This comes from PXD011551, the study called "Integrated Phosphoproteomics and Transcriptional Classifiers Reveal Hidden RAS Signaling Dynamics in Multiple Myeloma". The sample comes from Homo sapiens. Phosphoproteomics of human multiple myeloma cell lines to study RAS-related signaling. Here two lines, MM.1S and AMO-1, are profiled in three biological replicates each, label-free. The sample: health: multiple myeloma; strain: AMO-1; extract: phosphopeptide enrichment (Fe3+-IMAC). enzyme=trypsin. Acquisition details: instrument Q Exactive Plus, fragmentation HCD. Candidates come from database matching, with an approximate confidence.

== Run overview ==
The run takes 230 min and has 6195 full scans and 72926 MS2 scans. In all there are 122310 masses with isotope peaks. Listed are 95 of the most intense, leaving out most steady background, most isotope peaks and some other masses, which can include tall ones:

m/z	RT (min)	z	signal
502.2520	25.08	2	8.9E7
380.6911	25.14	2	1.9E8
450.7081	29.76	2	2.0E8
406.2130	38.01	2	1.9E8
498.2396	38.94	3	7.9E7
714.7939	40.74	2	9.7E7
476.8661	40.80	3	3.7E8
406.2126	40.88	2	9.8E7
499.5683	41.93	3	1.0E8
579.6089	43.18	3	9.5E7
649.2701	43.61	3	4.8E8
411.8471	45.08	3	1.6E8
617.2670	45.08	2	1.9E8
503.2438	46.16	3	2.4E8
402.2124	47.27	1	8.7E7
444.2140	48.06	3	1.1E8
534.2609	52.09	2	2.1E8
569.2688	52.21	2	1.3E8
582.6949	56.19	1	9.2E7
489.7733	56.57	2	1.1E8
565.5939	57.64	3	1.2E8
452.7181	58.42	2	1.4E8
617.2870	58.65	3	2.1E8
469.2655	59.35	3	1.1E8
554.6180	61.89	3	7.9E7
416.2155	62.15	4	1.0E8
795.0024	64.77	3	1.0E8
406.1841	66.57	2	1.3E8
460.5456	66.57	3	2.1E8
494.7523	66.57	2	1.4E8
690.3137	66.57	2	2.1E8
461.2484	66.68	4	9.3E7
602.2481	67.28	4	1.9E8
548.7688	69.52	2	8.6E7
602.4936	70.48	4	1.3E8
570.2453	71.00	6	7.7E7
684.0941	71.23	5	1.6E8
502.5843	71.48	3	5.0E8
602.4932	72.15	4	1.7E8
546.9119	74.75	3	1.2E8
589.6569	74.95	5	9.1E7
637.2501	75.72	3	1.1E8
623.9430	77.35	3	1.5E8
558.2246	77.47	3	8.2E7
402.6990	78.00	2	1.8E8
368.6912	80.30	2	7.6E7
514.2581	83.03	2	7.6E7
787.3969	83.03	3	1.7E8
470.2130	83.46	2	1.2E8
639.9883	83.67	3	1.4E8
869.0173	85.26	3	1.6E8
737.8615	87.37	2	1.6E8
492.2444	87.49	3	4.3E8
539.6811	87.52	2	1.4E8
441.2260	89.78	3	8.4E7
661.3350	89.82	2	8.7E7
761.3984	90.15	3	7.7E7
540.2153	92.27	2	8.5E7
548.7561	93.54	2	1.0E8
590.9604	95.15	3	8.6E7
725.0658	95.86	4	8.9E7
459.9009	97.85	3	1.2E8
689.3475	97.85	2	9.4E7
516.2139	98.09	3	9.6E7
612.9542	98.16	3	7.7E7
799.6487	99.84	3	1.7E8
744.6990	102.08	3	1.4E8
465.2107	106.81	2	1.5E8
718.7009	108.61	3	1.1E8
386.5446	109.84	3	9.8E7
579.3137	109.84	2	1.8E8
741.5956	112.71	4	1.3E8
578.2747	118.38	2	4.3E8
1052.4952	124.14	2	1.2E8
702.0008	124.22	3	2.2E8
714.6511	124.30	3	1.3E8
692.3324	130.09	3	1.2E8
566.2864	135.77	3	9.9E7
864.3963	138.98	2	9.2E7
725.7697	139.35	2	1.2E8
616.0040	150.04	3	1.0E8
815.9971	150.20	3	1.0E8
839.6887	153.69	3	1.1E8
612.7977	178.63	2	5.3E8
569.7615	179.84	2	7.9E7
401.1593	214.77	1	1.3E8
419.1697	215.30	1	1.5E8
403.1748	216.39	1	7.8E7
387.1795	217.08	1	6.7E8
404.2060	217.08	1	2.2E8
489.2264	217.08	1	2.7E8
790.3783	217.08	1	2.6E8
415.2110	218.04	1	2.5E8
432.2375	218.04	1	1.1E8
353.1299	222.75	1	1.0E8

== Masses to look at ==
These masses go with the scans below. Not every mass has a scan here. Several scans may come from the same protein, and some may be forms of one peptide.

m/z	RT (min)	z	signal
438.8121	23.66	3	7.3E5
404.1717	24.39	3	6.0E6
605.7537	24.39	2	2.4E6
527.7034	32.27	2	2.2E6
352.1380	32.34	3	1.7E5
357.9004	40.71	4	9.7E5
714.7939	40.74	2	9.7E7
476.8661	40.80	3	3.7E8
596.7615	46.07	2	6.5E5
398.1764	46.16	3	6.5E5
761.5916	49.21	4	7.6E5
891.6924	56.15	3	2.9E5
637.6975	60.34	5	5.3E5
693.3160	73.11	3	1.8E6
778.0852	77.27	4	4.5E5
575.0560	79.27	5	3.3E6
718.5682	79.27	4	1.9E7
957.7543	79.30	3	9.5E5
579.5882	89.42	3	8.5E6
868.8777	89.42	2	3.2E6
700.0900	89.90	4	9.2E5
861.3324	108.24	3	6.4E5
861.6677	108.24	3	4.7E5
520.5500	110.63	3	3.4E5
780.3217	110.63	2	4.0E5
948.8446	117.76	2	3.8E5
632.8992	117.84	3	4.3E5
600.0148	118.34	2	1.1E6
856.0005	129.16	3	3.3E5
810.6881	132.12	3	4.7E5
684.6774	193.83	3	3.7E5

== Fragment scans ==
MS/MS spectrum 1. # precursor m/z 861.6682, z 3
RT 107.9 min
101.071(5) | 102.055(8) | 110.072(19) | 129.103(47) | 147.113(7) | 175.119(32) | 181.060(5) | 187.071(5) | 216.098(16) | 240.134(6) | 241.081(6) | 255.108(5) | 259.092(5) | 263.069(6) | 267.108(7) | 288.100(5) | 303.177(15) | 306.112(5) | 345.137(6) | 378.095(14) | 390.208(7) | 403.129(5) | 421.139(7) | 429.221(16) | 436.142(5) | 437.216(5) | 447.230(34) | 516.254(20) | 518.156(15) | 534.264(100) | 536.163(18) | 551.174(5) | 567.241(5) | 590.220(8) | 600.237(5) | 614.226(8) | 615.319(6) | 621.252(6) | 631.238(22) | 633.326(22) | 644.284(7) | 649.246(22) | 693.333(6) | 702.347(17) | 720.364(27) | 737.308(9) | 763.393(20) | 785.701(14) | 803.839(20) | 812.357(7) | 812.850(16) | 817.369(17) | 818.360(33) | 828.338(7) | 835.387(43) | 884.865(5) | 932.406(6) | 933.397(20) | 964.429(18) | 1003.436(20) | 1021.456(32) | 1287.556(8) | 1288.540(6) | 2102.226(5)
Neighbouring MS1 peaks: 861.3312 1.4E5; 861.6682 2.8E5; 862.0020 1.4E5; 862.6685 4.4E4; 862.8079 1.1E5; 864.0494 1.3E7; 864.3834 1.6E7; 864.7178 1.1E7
Candidate sequences:
1) GTM[+15.9949]DDISQEEGSS[+79.9663]QGEDSVSGSQR selected as M+1 (50%)
2) GTM[+15.9949]DDISQEEGS[+79.9663]SQGEDSVSGSQR selected as M+1 (45%)
Assigned peaks, taking the likeliest candidate: y5 = 534.264; y8 = 835.387; y4 = 447.230; y8-17 = 818.360; y1 = 175.119; y10 = 1021.456; y7 = 720.364; b6-18 = 631.238; y6 = 633.326; b6 = 649.246; y10-18 = 1003.436; y5-18 = 516.254; y9 = 964.429; b5 = 536.163; y7-18 = 702.347; y8-18 = 817.369; y4-18 = 429.221; int(SQ) = 216.098; y2 = 303.177; b5-18 = 518.156; int(M[+15.9949]DD) = 378.095; imm(E) = 102.055; b4 = 421.139; y3 = 390.208; a6 = 621.252; y6-18 = 615.319; int(M[+15.9949]D) = 263.069; int(SQE) = 345.137; int(EE-18) = 241.081; int(EE) = 259.092; b3-18 = 288.100; b4-18 = 403.129; b3 = 306.112; int(EG) = 187.071; imm(Q) = 101.071

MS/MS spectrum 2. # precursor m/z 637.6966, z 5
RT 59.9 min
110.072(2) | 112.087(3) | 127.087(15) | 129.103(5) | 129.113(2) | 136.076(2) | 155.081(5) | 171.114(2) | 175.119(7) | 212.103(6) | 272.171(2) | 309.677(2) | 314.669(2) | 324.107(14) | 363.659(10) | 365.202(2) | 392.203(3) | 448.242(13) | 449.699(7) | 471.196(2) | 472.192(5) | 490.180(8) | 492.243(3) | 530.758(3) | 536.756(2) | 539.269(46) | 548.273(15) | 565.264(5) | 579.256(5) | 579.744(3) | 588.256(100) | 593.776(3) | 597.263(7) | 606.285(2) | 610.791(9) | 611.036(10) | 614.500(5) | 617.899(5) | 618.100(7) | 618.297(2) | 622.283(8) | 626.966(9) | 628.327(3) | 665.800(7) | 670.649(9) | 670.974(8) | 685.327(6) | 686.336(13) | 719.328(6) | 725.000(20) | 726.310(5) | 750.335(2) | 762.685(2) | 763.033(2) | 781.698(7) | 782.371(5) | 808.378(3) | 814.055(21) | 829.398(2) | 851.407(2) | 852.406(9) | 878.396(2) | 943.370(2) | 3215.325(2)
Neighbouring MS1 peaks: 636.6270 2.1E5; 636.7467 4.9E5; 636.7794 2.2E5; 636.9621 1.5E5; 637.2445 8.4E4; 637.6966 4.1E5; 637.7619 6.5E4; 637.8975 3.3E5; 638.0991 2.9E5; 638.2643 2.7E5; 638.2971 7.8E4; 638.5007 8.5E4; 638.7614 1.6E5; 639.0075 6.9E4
Candidate sequences:
1) RAHT[+79.9663]PTPGIYMGRPTHSGGGGGGGGGGGGGGGGRR selected as M+1 (85%)
2) another sequence or form (15%)
Assigned peaks: y29^3 = 814.055; y26^3 = 725.000; b4-98 = 448.242; b6-18^2 = 363.659; y25^3 = 670.649; y24^3 = 626.966; y18^2 = 622.283; b8^2 = 449.699; y19^2 = 665.800; parent-98^5 isotope = 618.100; y28^3 = 781.698; y1 = 175.119; parent-98^5 = 617.899; b6-18 = 726.310; y16^2 = 565.264; b10-17^2 = 579.256; b14^2 = 808.378; y17^2 = 593.776; imm(R-17) = 112.087; imm(Y) = 136.076; y27^3 = 762.685; a1 = 129.113; y15^2 = 536.756; imm(H) = 110.072; parent-98^5 2nd isotope = 618.297; b3 = 365.202

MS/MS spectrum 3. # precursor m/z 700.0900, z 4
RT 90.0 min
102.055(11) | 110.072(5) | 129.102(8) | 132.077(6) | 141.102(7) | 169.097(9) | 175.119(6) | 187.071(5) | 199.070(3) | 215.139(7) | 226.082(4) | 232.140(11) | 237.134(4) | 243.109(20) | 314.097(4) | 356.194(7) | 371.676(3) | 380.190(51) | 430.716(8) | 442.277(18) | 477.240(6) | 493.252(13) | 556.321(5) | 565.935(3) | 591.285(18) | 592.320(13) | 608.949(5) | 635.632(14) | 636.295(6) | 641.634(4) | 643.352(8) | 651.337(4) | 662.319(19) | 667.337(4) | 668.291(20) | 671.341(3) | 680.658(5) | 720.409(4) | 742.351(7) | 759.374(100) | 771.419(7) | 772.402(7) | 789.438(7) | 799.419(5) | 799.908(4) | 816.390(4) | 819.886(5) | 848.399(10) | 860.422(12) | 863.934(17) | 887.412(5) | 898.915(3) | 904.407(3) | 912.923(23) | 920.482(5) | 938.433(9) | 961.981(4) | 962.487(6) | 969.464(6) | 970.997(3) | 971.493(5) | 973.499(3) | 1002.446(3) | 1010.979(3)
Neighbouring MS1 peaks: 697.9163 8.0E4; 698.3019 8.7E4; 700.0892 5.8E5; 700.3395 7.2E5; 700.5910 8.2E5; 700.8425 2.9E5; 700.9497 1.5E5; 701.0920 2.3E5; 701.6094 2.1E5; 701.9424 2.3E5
Candidate sequences:
1) NQIHVKS[+79.9663]PPREGSQGELTPANSQSR (95%)
Assigned peaks: y7 = 759.374; y7^2 = 380.190; b16^2 = 912.923; b2 = 243.109; y6 = 662.319; y5 = 591.285; b16-98^2 = 863.934; b4 = 493.252; b5 = 592.320; y8 = 860.422; imm(E) = 102.055; b15^2 = 848.399; int(PA) = 169.097; y8^2 = 430.716; y7-17 = 742.351; int(PA-28) = 141.102; b3 = 356.194; int(LT) = 215.139; b7-98 = 789.438; y1 = 175.119; y4 = 477.240; b17^2 = 969.464; b17-98^2 = 920.482; imm(H) = 110.072; b15-98^2 = 799.419; b16^3 = 608.949; b14^2 = 819.886; int(EG) = 187.071; b18-98^2 isotope = 971.493; b7 = 887.412; b2-17 = 226.082; b6 = 720.409; int(HV) = 237.134; b16-17^2 = 904.407; b18-18^2 = 1010.979; y7-17^2 = 371.676; b15^3 = 565.935; y9 = 973.499; b18-98^2 = 970.997

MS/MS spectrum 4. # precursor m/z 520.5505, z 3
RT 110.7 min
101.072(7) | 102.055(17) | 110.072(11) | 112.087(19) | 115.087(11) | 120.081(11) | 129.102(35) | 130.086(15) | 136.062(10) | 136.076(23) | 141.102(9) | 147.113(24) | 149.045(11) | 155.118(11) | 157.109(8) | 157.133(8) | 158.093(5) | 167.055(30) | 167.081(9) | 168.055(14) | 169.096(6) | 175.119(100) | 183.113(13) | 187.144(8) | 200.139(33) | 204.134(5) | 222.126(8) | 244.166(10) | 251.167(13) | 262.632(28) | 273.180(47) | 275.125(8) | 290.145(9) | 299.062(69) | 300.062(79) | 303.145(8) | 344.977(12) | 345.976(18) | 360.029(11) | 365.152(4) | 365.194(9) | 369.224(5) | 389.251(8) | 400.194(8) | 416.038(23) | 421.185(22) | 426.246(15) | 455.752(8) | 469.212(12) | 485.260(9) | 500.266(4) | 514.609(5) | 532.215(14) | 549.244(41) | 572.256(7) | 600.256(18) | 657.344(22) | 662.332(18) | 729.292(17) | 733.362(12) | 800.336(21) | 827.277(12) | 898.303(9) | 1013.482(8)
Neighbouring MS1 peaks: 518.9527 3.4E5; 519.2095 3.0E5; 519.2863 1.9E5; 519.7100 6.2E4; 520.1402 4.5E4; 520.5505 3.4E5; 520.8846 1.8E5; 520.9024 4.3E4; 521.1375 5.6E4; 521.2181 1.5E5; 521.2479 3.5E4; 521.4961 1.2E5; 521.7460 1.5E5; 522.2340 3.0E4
Candidate sequences:
1) RQDS[+79.9663]MEALQMDR (99%)
Assigned peaks: y1 = 175.119; y4 = 549.244; y3 = 421.185; b7-98 = 800.336; imm(R-17) = 112.087; y5 = 662.332; b5-98 = 600.256; b6-98 = 729.292; imm(E) = 102.055; y4-17 = 532.215; b4-98 = 469.212; b6 = 827.277; y6 = 733.362; b7 = 898.303; y2 = 290.145; b3 = 400.194; y1-18 = 157.109; y4^2 = 275.125; imm(Q) = 101.072; y1-17 = 158.093; b6-98^2 = 365.152

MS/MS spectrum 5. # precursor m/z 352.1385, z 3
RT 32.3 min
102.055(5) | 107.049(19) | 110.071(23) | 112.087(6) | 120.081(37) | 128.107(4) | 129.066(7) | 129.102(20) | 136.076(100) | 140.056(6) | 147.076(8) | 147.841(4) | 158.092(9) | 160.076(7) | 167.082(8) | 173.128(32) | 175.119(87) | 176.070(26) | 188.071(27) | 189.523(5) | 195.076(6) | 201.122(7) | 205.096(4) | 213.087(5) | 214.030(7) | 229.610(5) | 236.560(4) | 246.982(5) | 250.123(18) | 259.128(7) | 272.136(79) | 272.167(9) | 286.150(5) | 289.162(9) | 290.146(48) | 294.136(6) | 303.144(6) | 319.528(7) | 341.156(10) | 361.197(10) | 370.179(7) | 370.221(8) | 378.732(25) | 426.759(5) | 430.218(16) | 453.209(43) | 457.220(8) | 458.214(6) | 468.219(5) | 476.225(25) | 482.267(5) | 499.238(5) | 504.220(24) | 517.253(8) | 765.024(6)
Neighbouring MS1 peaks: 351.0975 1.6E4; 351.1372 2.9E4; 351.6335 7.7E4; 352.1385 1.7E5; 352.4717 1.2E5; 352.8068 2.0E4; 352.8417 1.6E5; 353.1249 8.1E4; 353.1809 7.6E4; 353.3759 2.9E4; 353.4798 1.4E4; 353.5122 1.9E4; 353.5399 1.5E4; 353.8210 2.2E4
Candidate sequences:
1) RDS[+79.9663]YYDR (98%)
Assigned peaks: imm(Y) = 136.076; y1 = 175.119; b2 = 272.136; y2 = 290.146; y3 = 453.209; b4-98 = 504.220; b3-98 = 341.156; y1-17 = 158.092; imm(R-17) = 112.087

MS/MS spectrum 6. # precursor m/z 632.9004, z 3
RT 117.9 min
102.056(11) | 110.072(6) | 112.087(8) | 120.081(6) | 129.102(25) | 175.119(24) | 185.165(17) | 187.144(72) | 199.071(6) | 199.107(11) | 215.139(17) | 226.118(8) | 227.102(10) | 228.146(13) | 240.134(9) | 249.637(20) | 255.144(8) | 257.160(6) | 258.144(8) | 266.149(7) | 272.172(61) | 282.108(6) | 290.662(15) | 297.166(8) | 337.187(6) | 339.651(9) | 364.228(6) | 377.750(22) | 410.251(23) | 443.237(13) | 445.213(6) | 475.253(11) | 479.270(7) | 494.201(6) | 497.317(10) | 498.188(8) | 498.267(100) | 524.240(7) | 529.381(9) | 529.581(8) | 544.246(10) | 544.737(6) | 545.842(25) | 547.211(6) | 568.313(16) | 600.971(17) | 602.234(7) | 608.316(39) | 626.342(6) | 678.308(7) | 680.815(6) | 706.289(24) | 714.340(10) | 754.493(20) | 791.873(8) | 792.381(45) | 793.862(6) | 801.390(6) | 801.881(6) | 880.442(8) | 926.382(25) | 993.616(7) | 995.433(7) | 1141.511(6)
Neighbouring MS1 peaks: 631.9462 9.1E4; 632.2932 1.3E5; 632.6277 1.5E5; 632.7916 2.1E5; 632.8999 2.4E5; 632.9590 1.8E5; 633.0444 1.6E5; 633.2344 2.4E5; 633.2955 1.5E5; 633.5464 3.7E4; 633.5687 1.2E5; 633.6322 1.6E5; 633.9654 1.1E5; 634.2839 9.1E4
Candidate sequences:
1) RAS[+79.9663]IS[+79.9663]EPS[+79.9663]DTDPEPR (95%)
Assigned peaks: y4 = 498.267; y2 = 272.172; y1 = 175.119; b6-98 = 706.289; b4-98 = 410.251; y4^2 = 249.637; b2 = 228.146; imm(E) = 102.056; y6 = 714.340; b3-98 = 297.166; y2-17 = 255.144; imm(R-17) = 112.087; y9^2 = 547.211

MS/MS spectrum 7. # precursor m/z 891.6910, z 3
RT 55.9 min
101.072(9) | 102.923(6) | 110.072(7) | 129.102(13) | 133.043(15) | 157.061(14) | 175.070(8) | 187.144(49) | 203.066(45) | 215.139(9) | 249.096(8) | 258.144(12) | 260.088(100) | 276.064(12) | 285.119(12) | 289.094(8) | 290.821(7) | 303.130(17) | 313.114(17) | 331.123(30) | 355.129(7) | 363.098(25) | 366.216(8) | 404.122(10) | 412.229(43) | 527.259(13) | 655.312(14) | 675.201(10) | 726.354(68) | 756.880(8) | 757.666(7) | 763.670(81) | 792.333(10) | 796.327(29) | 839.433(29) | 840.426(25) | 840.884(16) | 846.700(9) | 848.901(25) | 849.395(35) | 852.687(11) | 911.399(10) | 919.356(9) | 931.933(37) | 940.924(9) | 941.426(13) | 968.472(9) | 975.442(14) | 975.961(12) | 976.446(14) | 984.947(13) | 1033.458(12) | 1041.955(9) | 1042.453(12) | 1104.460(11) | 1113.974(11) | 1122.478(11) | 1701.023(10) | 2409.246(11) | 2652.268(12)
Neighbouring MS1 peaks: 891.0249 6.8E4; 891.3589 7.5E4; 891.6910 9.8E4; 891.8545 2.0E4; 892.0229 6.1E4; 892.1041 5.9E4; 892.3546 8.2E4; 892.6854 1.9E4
Candidate sequences: no peptide assigned

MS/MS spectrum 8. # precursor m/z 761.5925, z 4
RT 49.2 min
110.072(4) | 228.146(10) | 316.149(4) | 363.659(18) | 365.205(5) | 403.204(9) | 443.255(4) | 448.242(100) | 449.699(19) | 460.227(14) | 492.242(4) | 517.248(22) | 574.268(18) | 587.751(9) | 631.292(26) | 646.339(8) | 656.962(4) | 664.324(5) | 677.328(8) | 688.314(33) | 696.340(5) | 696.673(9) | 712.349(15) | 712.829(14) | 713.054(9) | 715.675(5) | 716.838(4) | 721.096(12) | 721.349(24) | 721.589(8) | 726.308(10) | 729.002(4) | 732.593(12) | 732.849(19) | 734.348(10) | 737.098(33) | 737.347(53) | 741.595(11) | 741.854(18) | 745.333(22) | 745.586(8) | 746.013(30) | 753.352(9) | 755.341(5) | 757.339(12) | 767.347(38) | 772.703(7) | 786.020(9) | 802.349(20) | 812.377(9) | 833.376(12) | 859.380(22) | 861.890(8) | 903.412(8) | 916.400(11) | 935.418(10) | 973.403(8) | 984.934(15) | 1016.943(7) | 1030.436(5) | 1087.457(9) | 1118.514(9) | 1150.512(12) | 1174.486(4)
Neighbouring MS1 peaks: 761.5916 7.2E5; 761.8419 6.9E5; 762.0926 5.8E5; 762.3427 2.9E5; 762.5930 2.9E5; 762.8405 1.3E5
Candidate sequences:
1) RAHT[+79.9663]PTPGIYM[+15.9949]GRPTHSGGGGGGGGGGGGGGGGR (90%)
2) RAHTPT[+79.9663]PGIYM[+15.9949]GRPTHSGGGGGGGGGGGGGGGGR (5%)
Assigned peaks, taking the likeliest candidate: b4-98 = 448.242; parent-98^4 isotope = 737.347; y28^3 = 767.347; parent-98^4 = 737.098; y10 = 688.314; y9 = 631.292; y7 = 517.248; y11 = 745.333; y13 = 859.380; y12 = 802.349; b8^2 = 449.699; y8 = 574.268; b6-18^2 = 363.659; y6 = 460.227; parent-17^4 = 757.339; y28^2 = 1150.512; y22^2 = 833.376; y14 = 916.400; b2 = 228.146; b16^2 = 935.418; b6-18 = 726.308; y5 = 403.204; b24^3 = 786.020; y18^2 = 587.751; y17 = 1087.457; y28-64^2 = 1118.514; b6-98 = 646.339; y23^2 = 861.890; y15 = 973.403; y25^2 = 1016.943; b3 = 365.205; y21^2 = 755.341; y16 = 1030.436; y9^2 = 316.149; imm(H) = 110.072; y18 = 1174.486; b21^3 = 729.002

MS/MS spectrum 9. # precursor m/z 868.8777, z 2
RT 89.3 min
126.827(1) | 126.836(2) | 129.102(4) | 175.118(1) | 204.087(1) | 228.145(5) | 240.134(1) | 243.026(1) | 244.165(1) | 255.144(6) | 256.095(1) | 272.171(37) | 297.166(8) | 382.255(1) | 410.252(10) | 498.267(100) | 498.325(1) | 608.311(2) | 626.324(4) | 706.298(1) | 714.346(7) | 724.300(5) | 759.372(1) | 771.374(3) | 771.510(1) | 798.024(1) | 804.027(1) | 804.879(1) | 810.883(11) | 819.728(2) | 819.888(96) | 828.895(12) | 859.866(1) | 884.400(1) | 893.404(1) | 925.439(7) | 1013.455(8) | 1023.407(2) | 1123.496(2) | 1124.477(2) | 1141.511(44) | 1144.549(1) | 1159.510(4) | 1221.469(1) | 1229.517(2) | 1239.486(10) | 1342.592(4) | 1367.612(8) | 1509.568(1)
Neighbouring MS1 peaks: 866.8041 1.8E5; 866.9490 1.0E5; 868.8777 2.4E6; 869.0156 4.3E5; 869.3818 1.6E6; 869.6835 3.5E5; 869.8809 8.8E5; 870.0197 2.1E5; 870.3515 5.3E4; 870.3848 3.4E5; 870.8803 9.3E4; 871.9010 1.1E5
Relative to scan 6, this peptide measures about 159.94 Da lighter. Recurring here: scan 6's b2, y1, y2, y4 and y6.
Candidate sequences:
1) RAS[+79.9663]ISEPSDTDPEPR (99%)
Assigned peaks: y4 = 498.267; parent-98^2 = 819.888; b11-98 = 1141.511; y2 = 272.171; b11 = 1239.486; b4-98 = 410.252; b3-98 = 297.166; b13-98 = 1367.612; y9 = 1013.455; y6 = 714.346; b9-98 = 925.439; y2-17 = 255.144; b2 = 228.145; b6 = 724.300; b6-98 = 626.324; y12 = 1342.592; b10 = 1124.477; y11 = 1229.517; b9 = 1023.407; parent-18^2 = 859.866; b11-18 = 1221.469; y1 = 175.118; b6-18 = 706.298

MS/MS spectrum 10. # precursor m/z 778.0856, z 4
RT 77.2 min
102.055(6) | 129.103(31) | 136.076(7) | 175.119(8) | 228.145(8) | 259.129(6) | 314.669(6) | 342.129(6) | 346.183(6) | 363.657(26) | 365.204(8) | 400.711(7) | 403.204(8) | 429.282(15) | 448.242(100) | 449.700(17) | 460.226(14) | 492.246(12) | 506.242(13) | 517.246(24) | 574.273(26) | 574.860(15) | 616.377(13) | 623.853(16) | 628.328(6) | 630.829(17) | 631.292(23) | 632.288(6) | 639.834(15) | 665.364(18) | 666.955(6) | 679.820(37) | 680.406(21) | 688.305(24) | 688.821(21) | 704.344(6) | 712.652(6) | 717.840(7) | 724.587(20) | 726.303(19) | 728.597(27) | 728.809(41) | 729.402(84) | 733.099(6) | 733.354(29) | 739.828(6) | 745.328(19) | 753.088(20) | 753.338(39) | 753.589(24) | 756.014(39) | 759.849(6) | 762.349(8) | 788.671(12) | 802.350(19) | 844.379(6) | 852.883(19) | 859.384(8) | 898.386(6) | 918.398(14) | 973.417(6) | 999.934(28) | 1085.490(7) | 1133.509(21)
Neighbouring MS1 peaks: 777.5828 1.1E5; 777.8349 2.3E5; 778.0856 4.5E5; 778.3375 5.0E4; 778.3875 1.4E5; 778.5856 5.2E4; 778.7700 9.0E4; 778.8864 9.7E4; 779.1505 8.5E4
Candidate sequences:
1) RAHT[+79.9663]PTPGIYMGRPTHS[+79.9663]GGGGGGGGGGGGGGGGR selected as M+2 (60%)
2) RAHT[+79.9663]PTPGIYMGRPT[+79.9663]HSGGGGGGGGGGGGGGGGR selected as M+2 (30%)
Assigned peaks, taking the likeliest candidate: b4-98 = 448.242; parent-98^4 isotope = 753.338; y25-98^2 = 999.934; y8 = 574.273; b6-18^2 = 363.657; y10 = 688.305; y7 = 517.246; parent-98^4 2nd isotope = 753.589; y9 = 631.292; y28-98^2 = 1133.509; parent-98^4 = 753.088; y12 = 802.350; y11 = 745.328; b6-18 = 726.303; y23-98^2 = 852.883; b8^2 = 449.700; y24-98^2 = 918.398; y6 = 460.226; b9^2 = 506.242; y28^3 = 788.671; y1 = 175.119; y13 = 859.384; y5 = 403.204; b2 = 228.145; b3 = 365.204; b8-98^2 = 400.711; imm(Y) = 136.076; b13^2 = 759.849; y4 = 346.183; y15 = 973.417; b8 = 898.386; y7^2 = 259.129

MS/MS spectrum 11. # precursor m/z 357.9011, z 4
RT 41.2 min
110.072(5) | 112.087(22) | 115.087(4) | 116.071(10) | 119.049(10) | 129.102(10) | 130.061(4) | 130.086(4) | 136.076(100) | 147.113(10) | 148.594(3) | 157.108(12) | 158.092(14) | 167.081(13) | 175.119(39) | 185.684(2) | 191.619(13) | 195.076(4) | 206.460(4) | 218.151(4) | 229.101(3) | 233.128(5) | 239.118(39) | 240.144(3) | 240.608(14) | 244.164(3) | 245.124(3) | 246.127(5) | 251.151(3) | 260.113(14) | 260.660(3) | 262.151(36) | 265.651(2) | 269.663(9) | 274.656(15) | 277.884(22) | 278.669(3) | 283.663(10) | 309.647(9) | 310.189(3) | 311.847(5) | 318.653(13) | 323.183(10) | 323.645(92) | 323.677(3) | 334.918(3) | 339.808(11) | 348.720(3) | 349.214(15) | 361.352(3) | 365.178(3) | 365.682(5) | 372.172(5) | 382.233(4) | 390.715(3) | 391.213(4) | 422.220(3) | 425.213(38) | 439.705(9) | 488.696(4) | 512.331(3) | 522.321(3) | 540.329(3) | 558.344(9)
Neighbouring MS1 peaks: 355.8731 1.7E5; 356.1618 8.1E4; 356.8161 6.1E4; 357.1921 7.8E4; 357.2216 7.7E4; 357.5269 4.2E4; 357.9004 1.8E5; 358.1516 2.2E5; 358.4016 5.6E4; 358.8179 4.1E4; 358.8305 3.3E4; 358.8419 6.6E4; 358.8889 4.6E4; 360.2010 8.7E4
Candidate sequences:
1) RRS[+79.9663]PS[+79.9663]PYYSR (95%)
Assigned peaks: imm(Y) = 136.076; b5-98^2 = 323.645; y1 = 175.119; y3 = 425.213; y2 = 262.151; imm(R-17) = 112.087; b3^2 = 240.608; y1-17 = 158.092; b3-98^2 = 191.619; b2^2 = 157.108; b6-98^2 = 372.172; b3-98 = 382.233; y2-17 = 245.124; b4-98^2 = 240.144; b2-17^2 = 148.594

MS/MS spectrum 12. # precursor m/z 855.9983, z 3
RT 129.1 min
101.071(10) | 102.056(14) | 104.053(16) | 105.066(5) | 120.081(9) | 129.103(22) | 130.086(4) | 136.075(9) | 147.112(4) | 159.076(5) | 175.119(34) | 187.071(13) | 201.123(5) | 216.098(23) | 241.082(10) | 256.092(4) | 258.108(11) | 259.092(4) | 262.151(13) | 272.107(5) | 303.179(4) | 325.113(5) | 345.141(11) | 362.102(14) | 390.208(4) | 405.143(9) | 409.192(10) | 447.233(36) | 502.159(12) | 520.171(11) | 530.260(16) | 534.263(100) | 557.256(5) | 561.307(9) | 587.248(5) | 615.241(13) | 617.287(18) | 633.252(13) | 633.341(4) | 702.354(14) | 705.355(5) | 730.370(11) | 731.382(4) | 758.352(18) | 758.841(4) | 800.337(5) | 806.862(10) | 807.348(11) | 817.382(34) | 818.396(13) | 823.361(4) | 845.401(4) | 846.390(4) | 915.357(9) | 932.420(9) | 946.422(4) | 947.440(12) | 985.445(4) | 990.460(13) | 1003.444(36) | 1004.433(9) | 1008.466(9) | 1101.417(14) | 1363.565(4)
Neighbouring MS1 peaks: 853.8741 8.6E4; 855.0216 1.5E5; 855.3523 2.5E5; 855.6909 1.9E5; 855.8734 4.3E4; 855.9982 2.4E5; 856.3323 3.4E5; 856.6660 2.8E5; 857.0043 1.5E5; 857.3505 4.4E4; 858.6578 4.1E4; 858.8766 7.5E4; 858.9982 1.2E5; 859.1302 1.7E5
Candidate sequences:
1) GTMDDISQEEGSSQGEDS[+79.9663]VSGSQR (99%)
Assigned peaks: y5 = 534.263; y10-98 = 1003.444; y4 = 447.233; y8-98 = 817.382; y1 = 175.119; int(SQ) = 216.098; imm(M) = 104.053; int(MDD) = 362.102; y10 = 1101.417; y7-98 = 702.354; imm(E) = 102.056; y11^2 = 615.241; b6 = 633.252; int(EG) = 187.071; b5-18 = 502.159; int(QE) = 258.108; int(SQE) = 345.141; b5 = 520.171; imm(Q) = 101.071; int(EE-18) = 241.082; y8-98^2 = 409.192; b4 = 405.143; y8 = 915.357; y7 = 800.337; b2 = 159.076; b3-18 = 272.107; int(IS) = 201.123; y6 = 633.341; y9-98 = 946.422; y2 = 303.179; y3 = 390.208; int(EE) = 259.092

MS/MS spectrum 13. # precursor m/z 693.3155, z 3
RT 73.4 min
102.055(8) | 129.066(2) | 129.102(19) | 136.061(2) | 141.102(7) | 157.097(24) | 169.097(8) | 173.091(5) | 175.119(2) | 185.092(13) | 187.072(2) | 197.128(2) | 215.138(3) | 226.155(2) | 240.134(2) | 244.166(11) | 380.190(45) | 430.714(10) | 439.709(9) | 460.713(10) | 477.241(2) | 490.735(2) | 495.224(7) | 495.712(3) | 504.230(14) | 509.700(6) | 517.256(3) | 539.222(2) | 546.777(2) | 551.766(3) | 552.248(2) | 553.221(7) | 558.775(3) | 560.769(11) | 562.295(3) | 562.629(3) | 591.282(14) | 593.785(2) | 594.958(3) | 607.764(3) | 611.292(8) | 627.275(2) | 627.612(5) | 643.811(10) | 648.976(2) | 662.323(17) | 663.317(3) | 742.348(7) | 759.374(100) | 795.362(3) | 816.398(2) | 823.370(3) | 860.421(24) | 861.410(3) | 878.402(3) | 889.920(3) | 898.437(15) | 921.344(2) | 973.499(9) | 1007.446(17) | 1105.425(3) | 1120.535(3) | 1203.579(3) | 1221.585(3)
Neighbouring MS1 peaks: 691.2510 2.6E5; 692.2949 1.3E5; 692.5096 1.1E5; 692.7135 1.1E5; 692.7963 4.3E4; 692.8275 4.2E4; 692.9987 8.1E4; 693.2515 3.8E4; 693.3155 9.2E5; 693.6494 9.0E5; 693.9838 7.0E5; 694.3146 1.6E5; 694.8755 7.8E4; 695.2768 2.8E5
Relative to scan 3, this peptide measures about 719.41 Da lighter. Recurring here: that scan's y4, y5, y6, y7, y7^2, y8, y8^2 and y9. Moved by the same mass, divided by the ion's charge: scan 3's b16^2 to 553.221 (b10^2 here).
Candidate sequences:
1) SPPREGS[+79.9663]QGELTPANSQSR (95%)
Assigned peaks: y7 = 759.374; y7^2 = 380.190; a2 = 157.097; y8 = 860.421; b10-98 = 1007.446; y6 = 662.323; y17-98^2 = 898.437; b10-98^2 = 504.230; y5 = 591.282; b2 = 185.092; b11-98^2 = 560.769; y8^2 = 430.714; b9-98^2 = 439.709; y9 = 973.499; b12-98^2 = 611.292; imm(E) = 102.055; int(PA) = 169.097; b10^2 = 553.221; int(PA-28) = 141.102; y7-17 = 742.348; b10 = 1105.425; b11-98 = 1120.535; b9-98 = 878.402; int(LT) = 215.138; b12-98 = 1221.585; y4 = 477.241; int(LT-18) = 197.128; int(EG) = 187.072; y1 = 175.119

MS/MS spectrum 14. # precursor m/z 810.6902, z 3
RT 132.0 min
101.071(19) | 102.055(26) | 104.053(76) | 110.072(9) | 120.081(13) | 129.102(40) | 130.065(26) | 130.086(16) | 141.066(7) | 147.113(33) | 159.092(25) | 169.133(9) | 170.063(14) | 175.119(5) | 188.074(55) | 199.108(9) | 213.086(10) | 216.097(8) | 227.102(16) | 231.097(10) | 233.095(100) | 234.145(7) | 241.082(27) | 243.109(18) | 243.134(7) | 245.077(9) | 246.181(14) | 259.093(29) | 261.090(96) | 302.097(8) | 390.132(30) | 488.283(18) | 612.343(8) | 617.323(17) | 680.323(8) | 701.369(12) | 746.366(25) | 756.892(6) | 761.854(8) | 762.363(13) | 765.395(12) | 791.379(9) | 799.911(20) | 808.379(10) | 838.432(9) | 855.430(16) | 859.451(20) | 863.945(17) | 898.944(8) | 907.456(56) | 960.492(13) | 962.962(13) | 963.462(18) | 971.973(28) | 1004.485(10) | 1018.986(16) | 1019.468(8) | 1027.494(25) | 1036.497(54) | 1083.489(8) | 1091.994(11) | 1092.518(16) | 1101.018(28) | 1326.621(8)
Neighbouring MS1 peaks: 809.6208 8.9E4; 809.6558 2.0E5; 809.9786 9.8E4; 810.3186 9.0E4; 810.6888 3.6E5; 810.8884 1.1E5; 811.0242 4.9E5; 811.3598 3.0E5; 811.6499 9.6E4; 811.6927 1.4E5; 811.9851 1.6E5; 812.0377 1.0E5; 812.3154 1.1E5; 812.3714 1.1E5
Candidate sequences:
1) MEEESQS[+79.9663]QGRDLTLEENQVK (98%)
Assigned peaks: a2 = 233.095; b2 = 261.090; imm(M) = 104.053; y16-98^2 = 907.456; y18-98^2 = 1036.497; y1-18 = 129.102; y1 = 147.113; b3 = 390.132; int(EE) = 259.093; y19-98^2 = 1101.018; y17-98^2 = 971.973; int(EE-18) = 241.082; imm(E) = 102.055; y6 = 746.366; y14-98^2 = 799.911; y7 = 859.451; imm(Q) = 101.071; y4 = 488.283; int(NQ) = 243.109; y15-98^2 = 863.945; y5 = 617.323; y1-17 = 130.086; y2 = 246.181; y8 = 960.492; y13^2 = 765.395; y12^2 = 701.369; int(EE-28) = 231.097; int(SQ) = 216.097; int(LE) = 243.134; y13-17^2 = 756.892

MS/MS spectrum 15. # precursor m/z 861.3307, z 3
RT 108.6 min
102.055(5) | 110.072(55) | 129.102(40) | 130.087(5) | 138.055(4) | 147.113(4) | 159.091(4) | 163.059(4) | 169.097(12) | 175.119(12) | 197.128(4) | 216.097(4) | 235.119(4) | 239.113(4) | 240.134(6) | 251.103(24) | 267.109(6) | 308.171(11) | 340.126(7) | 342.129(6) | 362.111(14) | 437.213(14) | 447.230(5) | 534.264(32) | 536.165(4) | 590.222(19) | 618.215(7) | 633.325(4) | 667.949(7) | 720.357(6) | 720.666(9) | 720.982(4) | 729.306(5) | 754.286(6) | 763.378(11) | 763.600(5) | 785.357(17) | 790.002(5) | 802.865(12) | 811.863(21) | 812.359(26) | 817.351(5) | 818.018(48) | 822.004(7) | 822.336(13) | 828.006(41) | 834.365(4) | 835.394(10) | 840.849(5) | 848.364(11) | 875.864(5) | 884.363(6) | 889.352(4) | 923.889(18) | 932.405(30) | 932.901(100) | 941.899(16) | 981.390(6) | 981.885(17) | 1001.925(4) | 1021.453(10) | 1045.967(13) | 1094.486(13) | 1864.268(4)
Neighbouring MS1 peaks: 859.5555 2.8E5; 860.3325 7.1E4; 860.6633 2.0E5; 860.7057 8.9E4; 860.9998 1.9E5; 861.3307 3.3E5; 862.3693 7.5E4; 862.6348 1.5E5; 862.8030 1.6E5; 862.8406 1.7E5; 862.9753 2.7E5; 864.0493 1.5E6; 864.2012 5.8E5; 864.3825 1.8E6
Candidate sequences:
1) GTM[+15.9949]DDISQEEGSS[+79.9663]QGEDSVSGSQR (40%)
2) GTM[+15.9949]DDISQEEGS[+79.9663]SQGEDSVSGSQR (25%)
3) GTM[+15.9949]DDIS[+79.9663]QEEGSSQGEDSVSGSQR (20%)
Assigned peaks, taking the likeliest candidate: y5 = 534.264; y1 = 175.119; y8 = 835.394; y10 = 1021.453; y7 = 720.357; imm(E) = 102.055; y4 = 447.230; y6 = 633.325; b5 = 536.165

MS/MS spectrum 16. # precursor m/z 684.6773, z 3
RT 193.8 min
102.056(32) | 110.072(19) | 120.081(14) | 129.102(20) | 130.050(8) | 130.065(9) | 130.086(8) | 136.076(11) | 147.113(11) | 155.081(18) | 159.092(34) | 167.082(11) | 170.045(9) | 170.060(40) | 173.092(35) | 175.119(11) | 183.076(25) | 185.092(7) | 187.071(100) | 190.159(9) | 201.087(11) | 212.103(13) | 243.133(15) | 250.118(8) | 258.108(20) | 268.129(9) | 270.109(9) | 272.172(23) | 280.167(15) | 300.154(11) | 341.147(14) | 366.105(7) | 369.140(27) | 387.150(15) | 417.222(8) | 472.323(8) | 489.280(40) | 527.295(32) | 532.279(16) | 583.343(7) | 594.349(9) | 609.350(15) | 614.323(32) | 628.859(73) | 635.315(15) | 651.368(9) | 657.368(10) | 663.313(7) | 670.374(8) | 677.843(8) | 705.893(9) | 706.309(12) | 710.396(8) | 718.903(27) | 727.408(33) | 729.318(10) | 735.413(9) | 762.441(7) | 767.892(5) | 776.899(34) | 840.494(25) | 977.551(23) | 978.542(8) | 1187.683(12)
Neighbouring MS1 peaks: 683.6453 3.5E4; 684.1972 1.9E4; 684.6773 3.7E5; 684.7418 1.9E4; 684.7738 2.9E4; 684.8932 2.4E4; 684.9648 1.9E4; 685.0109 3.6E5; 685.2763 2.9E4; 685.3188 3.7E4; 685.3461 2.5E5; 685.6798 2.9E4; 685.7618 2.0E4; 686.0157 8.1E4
Candidate sequences:
1) EAGELPTS[+79.9663]PLHLLSPGTPR (99%)
Assigned peaks: int(GE) = 187.071; y12-98^2 = 628.859; y9^2 = 489.280; a2 = 173.092; y14^2 = 776.899; y7 = 727.408; y6 = 614.323; y5 = 527.295; a1 = 102.056; b4-18 = 369.140; y8 = 840.494; b2-18 = 183.076; y9 = 977.551; y2 = 272.172; b3 = 258.108; imm(H) = 110.072; int(PG) = 155.081; b4 = 387.150; int(EL) = 243.133; y11 = 1187.683; b2 = 201.087; int(SP-18) = 167.082; y1 = 175.119; int(GEL) = 300.154; y11^2 = 594.349; y12^2 = 677.843; int(PTS[+79.9663]) = 366.105; int(SP) = 185.092; b12^2 = 663.313; y14-18^2 = 767.892

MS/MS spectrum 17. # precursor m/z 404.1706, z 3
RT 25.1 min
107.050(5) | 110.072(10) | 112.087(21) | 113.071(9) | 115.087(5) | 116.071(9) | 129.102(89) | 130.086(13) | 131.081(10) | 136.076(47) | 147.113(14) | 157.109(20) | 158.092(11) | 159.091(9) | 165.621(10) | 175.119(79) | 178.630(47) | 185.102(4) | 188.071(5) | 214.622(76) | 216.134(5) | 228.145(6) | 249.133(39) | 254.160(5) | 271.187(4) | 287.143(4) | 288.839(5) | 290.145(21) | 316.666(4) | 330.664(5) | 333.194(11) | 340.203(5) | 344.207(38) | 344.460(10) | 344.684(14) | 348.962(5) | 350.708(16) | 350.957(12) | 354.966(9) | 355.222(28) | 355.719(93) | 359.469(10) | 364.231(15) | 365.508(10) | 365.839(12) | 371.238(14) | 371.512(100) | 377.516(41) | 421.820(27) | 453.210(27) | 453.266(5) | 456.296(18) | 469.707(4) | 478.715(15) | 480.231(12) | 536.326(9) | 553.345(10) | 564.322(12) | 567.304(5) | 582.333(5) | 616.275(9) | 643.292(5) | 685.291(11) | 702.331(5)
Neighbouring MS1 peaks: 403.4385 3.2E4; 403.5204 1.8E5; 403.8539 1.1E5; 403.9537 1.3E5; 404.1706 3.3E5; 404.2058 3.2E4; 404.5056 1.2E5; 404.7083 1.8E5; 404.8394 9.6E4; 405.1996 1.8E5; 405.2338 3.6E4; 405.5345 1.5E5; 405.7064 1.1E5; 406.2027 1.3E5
Relative to scan 5, the neutral mass is about 156.10 Da heavier. Recurring here: that scan's y1, y2 and y3.
Candidate sequences:
1) RRDS[+79.9663]YYDR (99%)
Assigned peaks: parent-98^3 = 371.512; y1 = 175.119; b3^2 = 214.622; imm(Y) = 136.076; b4-98^2 = 249.133; y3 = 453.210; imm(R-17) = 112.087; y2 = 290.145; b2^2 = 157.109; y7-98^2 = 478.715; y1-17 = 158.092; y5-98 = 685.291; y4 = 616.275; b5-98^2 = 330.664; b7-98^2 = 469.707

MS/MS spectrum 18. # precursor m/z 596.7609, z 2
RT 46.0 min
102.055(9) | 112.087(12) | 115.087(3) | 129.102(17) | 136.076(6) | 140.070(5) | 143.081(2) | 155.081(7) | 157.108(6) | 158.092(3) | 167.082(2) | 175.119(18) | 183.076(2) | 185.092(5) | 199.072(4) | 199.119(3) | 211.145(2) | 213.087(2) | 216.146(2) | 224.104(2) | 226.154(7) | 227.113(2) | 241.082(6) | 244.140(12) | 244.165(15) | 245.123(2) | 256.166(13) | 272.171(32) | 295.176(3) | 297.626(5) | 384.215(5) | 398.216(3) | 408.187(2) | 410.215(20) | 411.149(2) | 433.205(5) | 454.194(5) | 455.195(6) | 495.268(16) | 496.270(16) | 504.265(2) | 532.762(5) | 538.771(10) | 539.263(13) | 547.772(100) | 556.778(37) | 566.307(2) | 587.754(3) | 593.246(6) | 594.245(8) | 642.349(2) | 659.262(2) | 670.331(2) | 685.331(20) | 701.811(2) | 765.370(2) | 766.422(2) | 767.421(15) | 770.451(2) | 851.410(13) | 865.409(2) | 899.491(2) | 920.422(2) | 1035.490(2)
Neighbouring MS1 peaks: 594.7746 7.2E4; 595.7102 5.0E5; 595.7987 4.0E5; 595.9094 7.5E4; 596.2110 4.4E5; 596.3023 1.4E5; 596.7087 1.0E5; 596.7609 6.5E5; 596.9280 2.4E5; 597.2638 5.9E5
Candidate sequences:
1) RSPS[+79.9663]PYYSR (95%)
Assigned peaks: parent-98^2 = 547.772; y5 = 685.331; b4-98 = 410.215; y1 = 175.119; y7-98 = 851.410; b2 = 244.140; imm(R-17) = 112.087; y1-18 = 157.108; imm(Y) = 136.076; parent-18^2 = 587.754; y1-17 = 158.092; b6-98 = 670.331; y2-17 = 245.123; a2 = 216.146; y3-17 = 408.187; b8-98 = 920.422; b2-17 = 227.113

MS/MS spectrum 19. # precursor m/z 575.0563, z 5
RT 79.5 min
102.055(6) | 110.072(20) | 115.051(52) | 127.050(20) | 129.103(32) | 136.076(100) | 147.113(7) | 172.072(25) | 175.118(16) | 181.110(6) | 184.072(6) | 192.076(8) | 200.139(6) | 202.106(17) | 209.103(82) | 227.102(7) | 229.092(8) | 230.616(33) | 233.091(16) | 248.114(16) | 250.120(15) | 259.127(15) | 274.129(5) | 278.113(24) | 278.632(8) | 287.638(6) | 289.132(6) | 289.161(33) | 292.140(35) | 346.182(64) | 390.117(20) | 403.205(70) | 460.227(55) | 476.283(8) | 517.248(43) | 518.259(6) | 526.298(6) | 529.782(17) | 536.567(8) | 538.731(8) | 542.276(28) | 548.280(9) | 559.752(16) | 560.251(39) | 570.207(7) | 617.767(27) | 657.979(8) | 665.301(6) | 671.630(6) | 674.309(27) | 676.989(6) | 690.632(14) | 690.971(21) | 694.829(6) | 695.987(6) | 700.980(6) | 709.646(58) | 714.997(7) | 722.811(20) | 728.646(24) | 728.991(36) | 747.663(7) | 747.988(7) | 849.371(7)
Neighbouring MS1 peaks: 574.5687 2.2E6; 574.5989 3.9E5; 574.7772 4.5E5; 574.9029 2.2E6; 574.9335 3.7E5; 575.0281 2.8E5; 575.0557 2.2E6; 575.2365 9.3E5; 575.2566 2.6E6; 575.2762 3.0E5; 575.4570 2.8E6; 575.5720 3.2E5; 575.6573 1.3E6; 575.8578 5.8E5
Compared with scan 8, this peptide measures about 172.10 Da lighter. Shared peaks include scan 8's y5, y6 and y7. Shifted by that mass, divided by the ion's charge: scan 8's b21^3 to 671.630 (b20^3 here), b24^3 to 728.646 (b23^3 here).
Candidate sequences:
1) AHT[+79.9663]PTPGIYMGRPTHSGGGGGGGGGGGGGGGGR (90%)
Assigned peaks: imm(Y) = 136.076; b2 = 209.103; y5 = 403.205; y4 = 346.182; b22^3 = 709.646; y6 = 460.227; int(GG) = 115.051; y7 = 517.248; b3-98 = 292.140; y6^2 = 230.616; y3 = 289.161; int(GGG) = 172.072; b23^3 = 728.646; b21^3 isotope = 690.971; imm(H) = 110.072; b3 = 390.117; y5^2 = 202.106; y1 = 175.118; y7^2 = 259.127; b21^3 = 690.632; int(GGGG) = 229.092; b5-18 = 570.207; b24^3 = 747.663; y8^2 = 287.638; b20^3 = 671.630; a2 = 181.110

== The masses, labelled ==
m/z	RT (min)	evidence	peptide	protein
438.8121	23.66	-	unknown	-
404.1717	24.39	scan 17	RRDS[+79.9663]YYDR	TRA2A
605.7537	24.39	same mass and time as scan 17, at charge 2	RRDS[+79.9663]YYDR	TRA2A
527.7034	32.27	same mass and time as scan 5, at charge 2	RDS[+79.9663]YYDR	TRA2A
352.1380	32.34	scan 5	RDS[+79.9663]YYDR	TRA2A
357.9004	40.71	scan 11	RRS[+79.9663]PS[+79.9663]PYYSR	TRA2A (or a close relative)
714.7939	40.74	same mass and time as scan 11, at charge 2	RRS[+79.9663]PS[+79.9663]PYYSR	TRA2A (or a close relative)
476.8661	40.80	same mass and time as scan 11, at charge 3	RRS[+79.9663]PS[+79.9663]PYYSR	TRA2A (or a close relative)
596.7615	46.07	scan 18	RSPS[+79.9663]PYYSR	TRA2A (or a close relative)
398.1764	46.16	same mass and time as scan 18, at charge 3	RSPS[+79.9663]PYYSR	TRA2A (or a close relative)
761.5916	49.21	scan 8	RAHT[+79.9663]PTPGIYM[+15.9949]GRPTHSGGGGGGGGGGGGGGGGR (site uncertain)	TRA2A
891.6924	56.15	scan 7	unknown	-
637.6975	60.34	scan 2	RAHT[+79.9663]PTPGIYMGRPTHSGGGGGGGGGGGGGGGGRR selected as M+1	TRA2A
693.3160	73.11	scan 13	SPPREGS[+79.9663]QGELTPANSQSR	GPS1
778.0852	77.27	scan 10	RAHT[+79.9663]PTPGIYMGRPTHS[+79.9663]GGGGGGGGGGGGGGGGR selected as M+2 (site uncertain)	TRA2A
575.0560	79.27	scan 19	AHT[+79.9663]PTPGIYMGRPTHSGGGGGGGGGGGGGGGGR	TRA2A
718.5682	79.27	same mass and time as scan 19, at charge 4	AHT[+79.9663]PTPGIYMGRPTHSGGGGGGGGGGGGGGGGR	TRA2A
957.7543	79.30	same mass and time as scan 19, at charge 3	AHT[+79.9663]PTPGIYMGRPTHSGGGGGGGGGGGGGGGGR	TRA2A
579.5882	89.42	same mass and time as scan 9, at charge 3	RAS[+79.9663]ISEPSDTDPEPR	STK11IP
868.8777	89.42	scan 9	RAS[+79.9663]ISEPSDTDPEPR	STK11IP
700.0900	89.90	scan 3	NQIHVKS[+79.9663]PPREGSQGELTPANSQSR	GPS1
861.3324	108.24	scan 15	GTM[+15.9949]DDISQEEGSS[+79.9663]QGEDSVSGSQR (site uncertain)	SMC1A
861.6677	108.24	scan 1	GTM[+15.9949]DDISQEEGSS[+79.9663]QGEDSVSGSQR selected as M+1 (site uncertain)	SMC1A
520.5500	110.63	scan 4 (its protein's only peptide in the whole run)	RQDS[+79.9663]MEALQMDR	TRAF3IP1 (rests on one peptide)
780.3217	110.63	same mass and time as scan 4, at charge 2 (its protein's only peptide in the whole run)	RQDS[+79.9663]MEALQMDR	TRAF3IP1 (rests on one peptide)
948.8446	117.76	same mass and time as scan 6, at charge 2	RAS[+79.9663]IS[+79.9663]EPS[+79.9663]DTDPEPR	STK11IP
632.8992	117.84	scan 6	RAS[+79.9663]IS[+79.9663]EPS[+79.9663]DTDPEPR	STK11IP
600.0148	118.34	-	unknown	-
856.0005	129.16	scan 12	GTMDDISQEEGSSQGEDS[+79.9663]VSGSQR	SMC1A
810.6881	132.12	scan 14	MEEESQS[+79.9663]QGRDLTLEENQVK	SMC1A
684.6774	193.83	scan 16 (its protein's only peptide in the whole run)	EAGELPTS[+79.9663]PLHLLSPGTPR	L3MBTL2 (rests on one peptide)

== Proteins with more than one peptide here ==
- Scans 1, 12, 14 and 15: 2 peptides of Structural maintenance of chromosomes protein 1A (SMC1A, Q14683). These scans cover residues 354-373 and 945-968 of its 1233 residues.
- Scans 2, 5, 8, 10, 11, 17, 18 and 19: 7 peptides of Transformer-2 protein homolog alpha (TRA2A, Q13595). These scans cover residues 199-240 and 258-267 of its 282 residues. 2 of the peptides could also come from a close relative.
- Scans 3 and 13: 2 peptides of COP9 signalosome complex subunit 1 (GPS1, Q13098). These scans cover residues 462-486 of its 491 residues.